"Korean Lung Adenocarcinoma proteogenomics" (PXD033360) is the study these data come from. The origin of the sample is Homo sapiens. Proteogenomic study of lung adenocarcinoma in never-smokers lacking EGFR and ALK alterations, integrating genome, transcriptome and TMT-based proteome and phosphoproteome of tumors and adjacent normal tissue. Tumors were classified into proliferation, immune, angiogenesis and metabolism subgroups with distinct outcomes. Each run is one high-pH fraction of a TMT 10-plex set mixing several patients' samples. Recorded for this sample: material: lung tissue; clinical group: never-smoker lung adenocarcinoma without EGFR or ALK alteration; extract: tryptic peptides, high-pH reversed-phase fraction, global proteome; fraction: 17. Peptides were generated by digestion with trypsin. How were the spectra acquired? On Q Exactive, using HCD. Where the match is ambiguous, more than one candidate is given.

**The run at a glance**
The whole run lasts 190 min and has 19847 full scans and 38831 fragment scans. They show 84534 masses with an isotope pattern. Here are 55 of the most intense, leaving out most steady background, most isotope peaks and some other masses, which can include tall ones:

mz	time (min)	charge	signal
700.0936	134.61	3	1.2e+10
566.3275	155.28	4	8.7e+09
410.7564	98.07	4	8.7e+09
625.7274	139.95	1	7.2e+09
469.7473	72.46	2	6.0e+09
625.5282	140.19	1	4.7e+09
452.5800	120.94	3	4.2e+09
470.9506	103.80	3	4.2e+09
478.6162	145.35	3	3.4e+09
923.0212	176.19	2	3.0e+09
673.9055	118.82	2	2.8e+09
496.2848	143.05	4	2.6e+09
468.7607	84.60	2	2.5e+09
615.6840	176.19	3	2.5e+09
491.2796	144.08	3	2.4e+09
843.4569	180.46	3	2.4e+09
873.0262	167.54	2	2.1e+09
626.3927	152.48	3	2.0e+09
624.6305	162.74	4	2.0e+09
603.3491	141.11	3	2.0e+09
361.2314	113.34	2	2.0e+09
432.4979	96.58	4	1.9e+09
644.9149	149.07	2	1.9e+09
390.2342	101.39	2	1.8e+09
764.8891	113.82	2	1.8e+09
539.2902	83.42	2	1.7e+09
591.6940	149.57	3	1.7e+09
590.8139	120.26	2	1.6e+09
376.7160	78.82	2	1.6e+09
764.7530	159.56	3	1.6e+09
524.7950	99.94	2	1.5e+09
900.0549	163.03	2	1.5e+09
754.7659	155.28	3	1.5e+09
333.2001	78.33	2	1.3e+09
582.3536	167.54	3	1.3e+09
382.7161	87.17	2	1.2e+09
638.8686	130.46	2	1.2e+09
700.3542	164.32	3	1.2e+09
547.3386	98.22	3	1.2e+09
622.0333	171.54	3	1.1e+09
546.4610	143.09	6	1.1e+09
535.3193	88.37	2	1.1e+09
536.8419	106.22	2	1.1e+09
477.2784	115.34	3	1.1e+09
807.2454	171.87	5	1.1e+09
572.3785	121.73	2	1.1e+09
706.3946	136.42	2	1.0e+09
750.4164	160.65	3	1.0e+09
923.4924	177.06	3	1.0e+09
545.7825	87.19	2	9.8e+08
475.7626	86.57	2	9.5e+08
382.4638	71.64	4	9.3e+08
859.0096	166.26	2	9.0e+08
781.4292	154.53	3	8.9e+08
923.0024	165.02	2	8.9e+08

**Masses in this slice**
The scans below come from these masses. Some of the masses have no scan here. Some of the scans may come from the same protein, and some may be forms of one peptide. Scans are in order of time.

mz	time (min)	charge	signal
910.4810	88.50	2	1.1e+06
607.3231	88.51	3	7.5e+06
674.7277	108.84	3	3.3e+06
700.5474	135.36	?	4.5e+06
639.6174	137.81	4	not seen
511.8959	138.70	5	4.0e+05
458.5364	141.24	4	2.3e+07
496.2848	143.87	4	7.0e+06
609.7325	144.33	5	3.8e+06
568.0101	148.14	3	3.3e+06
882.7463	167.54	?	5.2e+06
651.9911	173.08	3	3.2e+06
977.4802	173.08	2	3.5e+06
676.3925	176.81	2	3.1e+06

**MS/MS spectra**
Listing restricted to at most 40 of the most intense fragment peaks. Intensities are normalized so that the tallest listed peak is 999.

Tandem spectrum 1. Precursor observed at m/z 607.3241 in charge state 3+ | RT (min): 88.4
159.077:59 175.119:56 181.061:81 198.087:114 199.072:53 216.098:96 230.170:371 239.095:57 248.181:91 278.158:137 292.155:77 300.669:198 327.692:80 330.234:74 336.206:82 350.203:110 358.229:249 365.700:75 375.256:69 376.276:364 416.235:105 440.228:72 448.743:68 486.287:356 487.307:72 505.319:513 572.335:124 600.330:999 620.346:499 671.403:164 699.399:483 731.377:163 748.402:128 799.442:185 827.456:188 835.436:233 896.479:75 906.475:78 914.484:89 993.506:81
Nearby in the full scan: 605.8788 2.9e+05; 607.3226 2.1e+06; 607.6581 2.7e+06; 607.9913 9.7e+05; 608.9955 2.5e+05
Putative peptide: [+229.1629]-QQNVQSASQDEK[+229.1629] - 99%
Protein: WASH complex subunit 4 (WASHC4, Q2M389)
Fragment matches: y1 at 376.28, y2 at 505.32, y3 at 620.35, y4 at 748.40, y5 at 835.44, y6 at 906.48, y7 at 993.51, b1 at 358.23, b2 at 486.29, b3 at 600.33, b4 at 699.40, b5 at 827.46, b6 at 914.48, y2-H2O at 487.31, y4-NH3 at 731.38, y4-H2O++ at 365.70, b6-H2O at 896.48, a1 at 330.23, a3 at 572.34, a4 at 671.40, int SA at 159.08, int QS-H2O at 198.09, int QS at 216.10, whole tag at 230.17

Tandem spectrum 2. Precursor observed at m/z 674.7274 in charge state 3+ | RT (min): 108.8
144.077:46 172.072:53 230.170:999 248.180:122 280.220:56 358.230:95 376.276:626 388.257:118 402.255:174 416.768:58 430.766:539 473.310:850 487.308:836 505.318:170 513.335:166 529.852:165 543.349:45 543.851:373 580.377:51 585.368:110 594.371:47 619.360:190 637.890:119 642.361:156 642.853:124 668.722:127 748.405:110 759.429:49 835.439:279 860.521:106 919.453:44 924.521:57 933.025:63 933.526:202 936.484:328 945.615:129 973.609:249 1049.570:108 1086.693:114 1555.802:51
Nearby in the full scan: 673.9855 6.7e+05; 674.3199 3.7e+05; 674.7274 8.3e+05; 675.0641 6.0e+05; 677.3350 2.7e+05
Putative peptide: [+229.1629]-K[+229.1629]SEGLITSENEK[+229.1629] - 99%
Protein: Tyrosine-protein phosphatase non-receptor type 12 (PTPN12, Q05209)
Fragment matches: y1 at 376.28, y2 at 505.32, y3 at 619.36, y4 at 748.41, y5 at 835.44, y6 at 936.48, y7 at 1049.57, b3++ at 402.26, b4 at 860.52, b4++ at 430.77, b5 at 973.61, b5++ at 487.31, b6 at 1086.69, b6++ at 543.85, b7++ at 594.37, b8++ at 637.89, b10++ at 759.43, y6-NH3 at 919.45, b7-H2O++ at 585.37, a5 at 945.62, precursor-H2O+++ at 668.72, whole tag at 230.17

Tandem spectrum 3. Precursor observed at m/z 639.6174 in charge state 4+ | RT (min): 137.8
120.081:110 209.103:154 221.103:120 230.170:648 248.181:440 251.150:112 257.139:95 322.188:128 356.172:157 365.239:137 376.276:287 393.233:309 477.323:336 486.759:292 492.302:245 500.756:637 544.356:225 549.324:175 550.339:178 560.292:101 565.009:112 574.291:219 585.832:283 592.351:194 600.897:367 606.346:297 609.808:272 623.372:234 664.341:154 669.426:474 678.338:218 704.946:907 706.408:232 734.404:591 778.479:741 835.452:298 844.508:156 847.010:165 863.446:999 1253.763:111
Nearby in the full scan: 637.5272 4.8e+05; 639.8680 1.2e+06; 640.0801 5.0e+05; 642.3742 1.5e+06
Putative peptide: [+229.1629]-YVGGQEHFAHLLILRDTK[+229.1629] - 99%
Protein: Alpha-1-acid glycoprotein 1 (ORM1, P02763)
Fragment matches: y1 at 376.28, y2 at 477.32, y3 at 592.35, y7++ at 544.36, y8++ at 600.90, y9++ at 669.43, y10++ at 704.95, y11++ at 778.48, y12++ at 847.01, y12+++ at 565.01, b1 at 393.23, b2 at 492.30, b3 at 549.32, b4 at 606.35, b5 at 734.40, b6 at 863.45, b7++ at 500.76, b8++ at 574.29, b9++ at 609.81, b10++ at 678.34, y5-NH3 at 844.51, a1 at 365.24, a5 at 706.41, a6 at 835.45, int AH at 209.10, int HL at 251.15, int AHL at 322.19, int HFA at 356.17, imm F at 120.08, whole tag at 230.17

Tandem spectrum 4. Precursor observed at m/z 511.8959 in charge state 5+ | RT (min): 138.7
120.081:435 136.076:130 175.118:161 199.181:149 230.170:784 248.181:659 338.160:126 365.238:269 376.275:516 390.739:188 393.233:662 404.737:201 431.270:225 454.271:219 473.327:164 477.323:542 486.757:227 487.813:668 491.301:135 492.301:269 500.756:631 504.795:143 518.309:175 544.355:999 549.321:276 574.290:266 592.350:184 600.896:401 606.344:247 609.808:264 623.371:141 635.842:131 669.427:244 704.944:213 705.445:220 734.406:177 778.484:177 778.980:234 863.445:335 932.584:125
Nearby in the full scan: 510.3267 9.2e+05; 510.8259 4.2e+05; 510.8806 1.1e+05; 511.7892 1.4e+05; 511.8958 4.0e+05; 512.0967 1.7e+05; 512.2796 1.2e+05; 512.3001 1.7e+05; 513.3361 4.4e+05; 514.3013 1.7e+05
The same neutral mass as scan 3, at another charge. Recurring here: that scan's y1, y2, y3, y7++, y8++, y9++, y10++ and y11++.
Putative peptide: [+229.1629]-YVGGQEHFAHLLILRDTK[+229.1629] - 99%
Protein: Alpha-1-acid glycoprotein 1 (ORM1, P02763)
Fragment matches: y1 at 376.28, y2 at 477.32, y3 at 592.35, y5++ at 431.27, y6++ at 487.81, y7++ at 544.36, y8++ at 600.90, y9++ at 669.43, y10++ at 704.94, y11++ at 778.48, b1 at 393.23, b2 at 492.30, b3 at 549.32, b4 at 606.34, b5 at 734.41, b6 at 863.45, b7++ at 500.76, b8++ at 574.29, b9++ at 609.81, a1 at 365.24, imm F at 120.08, imm Y at 136.08, whole tag at 230.17, y10++ 13C at 705.45, y11++ 13C at 778.98

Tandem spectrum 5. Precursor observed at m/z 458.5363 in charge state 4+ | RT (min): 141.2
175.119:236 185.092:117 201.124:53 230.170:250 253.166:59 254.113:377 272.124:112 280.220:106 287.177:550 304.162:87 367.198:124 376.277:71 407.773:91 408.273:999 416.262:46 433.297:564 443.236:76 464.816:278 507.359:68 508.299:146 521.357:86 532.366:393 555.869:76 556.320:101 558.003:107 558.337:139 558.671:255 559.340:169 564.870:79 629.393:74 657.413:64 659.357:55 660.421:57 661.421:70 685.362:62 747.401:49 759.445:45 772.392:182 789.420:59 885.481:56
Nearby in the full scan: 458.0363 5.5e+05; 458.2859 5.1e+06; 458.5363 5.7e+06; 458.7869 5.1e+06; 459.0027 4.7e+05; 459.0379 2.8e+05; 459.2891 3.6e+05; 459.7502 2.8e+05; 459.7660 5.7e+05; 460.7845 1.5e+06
Putative peptide: [+229.1629]-K[+229.1629]LDLISELRER via the M+1 peak - 99%
Protein: WASH complex subunit 4 (WASHC4, Q2M389)
Fragment matches: y1 at 175.12, y2 at 304.16, y4++ at 287.18, y6 at 789.42, y8++ at 508.30, b3++ at 408.27, b4++ at 464.82, b5++ at 521.36, b6++ at 564.87, b7++ at 629.39, y3-NH3 at 443.24, y4-NH3 at 556.32, y5-NH3 at 685.36, y6-NH3 at 772.39, y7-NH3 at 885.48, b6-H2O++ at 555.87, int IS at 201.12, whole tag at 230.17

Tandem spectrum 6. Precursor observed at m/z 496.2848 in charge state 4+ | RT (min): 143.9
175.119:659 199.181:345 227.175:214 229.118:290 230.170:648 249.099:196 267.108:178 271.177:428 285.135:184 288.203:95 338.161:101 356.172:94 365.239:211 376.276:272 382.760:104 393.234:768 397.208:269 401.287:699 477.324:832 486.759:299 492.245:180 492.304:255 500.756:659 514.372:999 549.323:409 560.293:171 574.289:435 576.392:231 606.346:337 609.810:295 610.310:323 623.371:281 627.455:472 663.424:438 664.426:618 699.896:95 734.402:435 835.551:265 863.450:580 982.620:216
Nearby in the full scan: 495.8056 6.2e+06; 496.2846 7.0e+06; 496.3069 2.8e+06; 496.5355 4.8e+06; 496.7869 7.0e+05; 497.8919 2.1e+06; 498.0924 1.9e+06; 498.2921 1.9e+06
Against scan 3, this peptide measures about 573.33 Da lighter. Recurring here: that scan's b2, b3, b4, b5, b6, b7++, b8++ and b9++. Moved by the same mass, divided by the ion's charge: that scan's y9++ to 382.76 (y6++ here).
Putative peptide: [+229.1629]-YVGGQEHFAHLLILR - 99%
Protein: Alpha-1-acid glycoprotein 1 (ORM1, P02763)
Fragment matches: y1 at 175.12, y2 at 288.20, y3 at 401.29, y4 at 514.37, y5 at 627.46, y6++ at 382.76, y7 at 835.55, y8 at 982.62, b1 at 393.23, b2 at 492.30, b3 at 549.32, b4 at 606.35, b5 at 734.40, b6 at 863.45, b7++ at 500.76, b8++ at 574.29, b9++ at 609.81, y2-NH3 at 271.18, b7-NH3++ at 492.25, a1 at 365.24, int LL-CO at 199.18, int LL at 227.18, int EH-H2O at 249.10, int EH at 267.11, int HF at 285.14, int HFA at 356.17, whole tag at 230.17, b9++ 13C at 610.31

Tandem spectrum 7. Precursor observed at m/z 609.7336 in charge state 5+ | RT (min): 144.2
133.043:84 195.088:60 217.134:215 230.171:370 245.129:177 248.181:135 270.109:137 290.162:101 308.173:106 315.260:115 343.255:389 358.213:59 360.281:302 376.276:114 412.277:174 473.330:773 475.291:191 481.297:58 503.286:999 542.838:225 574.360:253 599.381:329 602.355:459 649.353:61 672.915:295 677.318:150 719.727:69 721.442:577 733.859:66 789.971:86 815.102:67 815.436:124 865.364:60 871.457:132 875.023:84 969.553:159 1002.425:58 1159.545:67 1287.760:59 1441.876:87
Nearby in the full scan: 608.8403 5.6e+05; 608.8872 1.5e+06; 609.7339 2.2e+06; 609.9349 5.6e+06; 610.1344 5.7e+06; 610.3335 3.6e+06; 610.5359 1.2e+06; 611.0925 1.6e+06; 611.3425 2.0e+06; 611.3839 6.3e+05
Putative peptide: [+229.1629]-LC[+57.0215]VPGDQC[+57.0215]HGLHPFIVQIRDPK[+229.1629] - 99%
Protein: Peroxisomal acyl-coenzyme A oxidase 3 (ACOX3, O15254)
Fragment matches: y1 at 376.28, y2 at 473.33, y7++ at 542.84, y8++ at 599.38, y9++ at 672.92, y10 at 1441.88, y10++ at 721.44, y10+++ at 481.30, y11++ at 789.97, y13++ at 875.02, y19+++ at 815.10, b1 at 343.26, b2 at 503.29, b3 at 602.36, b6 at 871.46, b8 at 1159.55, b10++ at 677.32, b11++ at 733.86, a1 at 315.26, a2 at 475.29, a3 at 574.36, int HG at 195.09, int PF-CO at 217.13, int PF at 245.13, int PGD at 270.11, int HGL at 308.17, int PFI at 358.21, imm C(cam) at 133.04, whole tag at 230.17, y19+++ 13C at 815.44

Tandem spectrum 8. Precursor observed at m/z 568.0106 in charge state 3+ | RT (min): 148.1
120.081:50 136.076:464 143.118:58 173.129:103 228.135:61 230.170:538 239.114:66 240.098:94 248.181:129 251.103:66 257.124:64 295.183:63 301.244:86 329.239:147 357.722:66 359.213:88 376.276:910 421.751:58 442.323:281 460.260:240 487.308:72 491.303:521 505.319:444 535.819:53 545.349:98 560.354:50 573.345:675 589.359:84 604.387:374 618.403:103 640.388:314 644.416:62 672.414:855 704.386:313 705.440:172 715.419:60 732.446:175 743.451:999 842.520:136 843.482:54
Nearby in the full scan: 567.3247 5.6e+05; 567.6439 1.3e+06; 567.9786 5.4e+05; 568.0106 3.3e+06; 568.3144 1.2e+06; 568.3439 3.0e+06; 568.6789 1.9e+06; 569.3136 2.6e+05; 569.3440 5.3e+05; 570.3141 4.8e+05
Putative peptide: [+229.1629]-ETLVAVQQLDK[+229.1629] - 99%
Protein: Nesprin-1 (SYNE1, Q8NF91)
Fragment matches: y1 at 376.28, y2 at 491.30, y3 at 604.39, y4 at 732.45, b1 at 359.21, b2 at 460.26, b3 at 573.35, b4 at 672.41, b5 at 743.45, b6 at 842.52, y4-NH3 at 715.42, y4-H2O++ at 357.72, y5-NH3 at 843.48, y5-H2O++ at 421.75, a3 at 545.35, a4 at 644.42, int VQ at 228.14, int QQ at 257.12, whole tag at 230.17
Looks chimeric with: [+229.1629]-VIM[+15.9949]DYESLEK[+229.1629], charge 3, m/z 567.64; its peaks: b2 at 442.32, y2 at 505.32, b3 at 589.36, y3 at 618.40, b4 at 704.39, y4 at 705.44

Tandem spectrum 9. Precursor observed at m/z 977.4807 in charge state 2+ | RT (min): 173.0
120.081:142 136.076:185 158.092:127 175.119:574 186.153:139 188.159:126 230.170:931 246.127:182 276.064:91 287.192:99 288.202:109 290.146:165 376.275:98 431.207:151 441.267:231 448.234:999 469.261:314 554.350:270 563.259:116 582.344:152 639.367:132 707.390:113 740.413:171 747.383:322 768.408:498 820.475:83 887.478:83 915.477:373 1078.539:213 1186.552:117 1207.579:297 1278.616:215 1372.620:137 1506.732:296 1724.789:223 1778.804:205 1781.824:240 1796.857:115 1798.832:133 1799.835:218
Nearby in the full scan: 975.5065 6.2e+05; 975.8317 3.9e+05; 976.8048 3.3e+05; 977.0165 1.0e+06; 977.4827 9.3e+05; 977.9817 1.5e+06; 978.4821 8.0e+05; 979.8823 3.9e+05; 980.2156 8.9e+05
Putative peptide: [+229.1629]-E[-18.0106]QLGEFYEALDC[+57.0215]LR - 90%
Protein: Alpha-1-acid glycoprotein 1 (ORM1, P02763)
Fragment matches: y1 at 175.12, y2 at 288.20, y3 at 448.23, y4 at 563.26, y6 at 747.38, y9 at 1186.55, y11 at 1372.62, b2 at 469.26, b3 at 582.34, b4 at 639.37, b5 at 768.41, b6 at 915.48, b7 at 1078.54, b8 at 1207.58, b9 at 1278.62, b11 at 1506.73, y1-NH3 at 158.09, y3-NH3 at 431.21, a2 at 441.27, a3 at 554.35, a5 at 740.41, a6 at 887.48, int DC[+57.0215] at 276.06, imm F at 120.08, imm Y at 136.08, whole tag at 230.17

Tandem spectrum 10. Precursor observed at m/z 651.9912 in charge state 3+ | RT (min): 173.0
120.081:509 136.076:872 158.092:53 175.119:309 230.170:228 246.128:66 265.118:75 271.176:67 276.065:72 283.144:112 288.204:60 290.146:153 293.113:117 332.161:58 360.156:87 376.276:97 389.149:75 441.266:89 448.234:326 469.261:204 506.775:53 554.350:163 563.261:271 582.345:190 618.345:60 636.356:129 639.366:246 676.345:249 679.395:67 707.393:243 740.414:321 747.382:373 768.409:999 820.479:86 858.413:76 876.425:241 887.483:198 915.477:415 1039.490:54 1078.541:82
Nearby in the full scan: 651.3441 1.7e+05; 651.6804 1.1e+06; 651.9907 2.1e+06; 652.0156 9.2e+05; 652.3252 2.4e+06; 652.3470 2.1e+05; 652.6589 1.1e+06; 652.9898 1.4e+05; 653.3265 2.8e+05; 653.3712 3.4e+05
Same neutral mass as scan 9, at another charge and at about the same time. Shared peaks include that scan's b5, b6, b7, y1, y2, y3, y4 and y6.
Putative peptide: [+229.1629]-E[-18.0106]QLGEFYEALDC[+57.0215]LR - 90%
Protein: Alpha-1-acid glycoprotein 1 (ORM1, P02763)
Fragment matches: y1 at 175.12, y2 at 288.20, y3 at 448.23, y4 at 563.26, y5 at 676.35, y6 at 747.38, y7 at 876.43, y8 at 1039.49, b2 at 469.26, b3 at 582.35, b4 at 639.37, b5 at 768.41, b6 at 915.48, b7 at 1078.54, y1-NH3 at 158.09, y2-NH3 at 271.18, y7-H2O at 858.41, a2 at 441.27, a3 at 554.35, a5 at 740.41, a6 at 887.48, int YE-CO at 265.12, int DC[+57.0215] at 276.07, int YE at 293.11, int LDC[+57.0215] at 389.15, imm F at 120.08, imm Y at 136.08, whole tag at 230.17

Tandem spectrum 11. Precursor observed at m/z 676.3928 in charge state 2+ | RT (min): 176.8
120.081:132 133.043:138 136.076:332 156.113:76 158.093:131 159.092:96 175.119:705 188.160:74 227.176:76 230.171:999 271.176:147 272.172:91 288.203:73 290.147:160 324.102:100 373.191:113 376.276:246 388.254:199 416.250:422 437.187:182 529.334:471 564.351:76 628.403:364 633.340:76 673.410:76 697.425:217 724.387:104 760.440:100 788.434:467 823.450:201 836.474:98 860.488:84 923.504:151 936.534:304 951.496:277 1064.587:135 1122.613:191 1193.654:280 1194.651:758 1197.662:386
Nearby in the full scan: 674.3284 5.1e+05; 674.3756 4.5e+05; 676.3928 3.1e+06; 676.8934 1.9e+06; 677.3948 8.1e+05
Putative peptide: [+229.1629]-WLVC[+57.0215]YLLR - 99%
Protein: Peroxisomal acyl-coenzyme A oxidase 3 (ACOX3, O15254)
Fragment matches: y1 at 175.12, y2 at 288.20, y4 at 564.35, y5 at 724.39, y6 at 823.45, y7 at 936.53, b1 at 416.25, b2 at 529.33, b3 at 628.40, b4 at 788.43, b5 at 951.50, b6 at 1064.59, y1-NH3 at 158.09, y2-NH3 at 271.18, a1 at 388.25, a4 at 760.44, a5 at 923.50, int LL at 227.18, int C[+57.0215]Y at 324.10, int LVC[+57.0215] at 373.19, int C[+57.0215]YL at 437.19, imm C(cam) at 133.04, imm Y at 136.08, imm W at 159.09, whole tag at 230.17

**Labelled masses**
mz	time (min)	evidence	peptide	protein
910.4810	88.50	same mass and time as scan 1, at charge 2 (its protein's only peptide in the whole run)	[+229.1629]-QQNVQSASQDEK[+229.1629]	WASHC4 (rests on one peptide)
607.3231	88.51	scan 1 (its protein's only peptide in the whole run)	[+229.1629]-QQNVQSASQDEK[+229.1629]	WASHC4 (rests on one peptide)
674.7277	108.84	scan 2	[+229.1629]-K[+229.1629]SEGLITSENEK[+229.1629]	PTPN12
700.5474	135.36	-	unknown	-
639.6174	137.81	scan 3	[+229.1629]-YVGGQEHFAHLLILRDTK[+229.1629]	ORM1
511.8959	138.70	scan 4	[+229.1629]-YVGGQEHFAHLLILRDTK[+229.1629]	ORM1
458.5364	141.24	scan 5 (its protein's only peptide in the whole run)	[+229.1629]-K[+229.1629]LDLISELRER via the M+1 peak	WASHC4 (rests on one peptide)
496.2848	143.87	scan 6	[+229.1629]-YVGGQEHFAHLLILR	ORM1
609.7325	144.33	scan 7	[+229.1629]-LC[+57.0215]VPGDQC[+57.0215]HGLHPFIVQIRDPK[+229.1629]	ACOX3
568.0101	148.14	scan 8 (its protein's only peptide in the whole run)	[+229.1629]-ETLVAVQQLDK[+229.1629]	SYNE1 (rests on one peptide)
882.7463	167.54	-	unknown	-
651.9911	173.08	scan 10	[+229.1629]-E[-18.0106]QLGEFYEALDC[+57.0215]LR	ORM1
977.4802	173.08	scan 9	[+229.1629]-E[-18.0106]QLGEFYEALDC[+57.0215]LR	ORM1
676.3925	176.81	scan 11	[+229.1629]-WLVC[+57.0215]YLLR	ACOX3

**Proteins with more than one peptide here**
- Scans 1 and 5: 2 peptides of WASH complex subunit 4 (WASHC4, Q2M389). These scans cover residues 586-596 and 1090-1101 of its 1173 residues.
- Scans 3, 4, 6, 9 and 10: 3 peptides of Alpha-1-acid glycoprotein 1 (ORM1, P02763). These scans cover residues 109-126 and 154-167 of its 201 residues.
- Scans 7 and 11: 2 peptides of Peroxisomal acyl-coenzyme A oxidase 3 (ACOX3, O15254). These scans cover residues 213-234 and 520-527 of its 700 residues.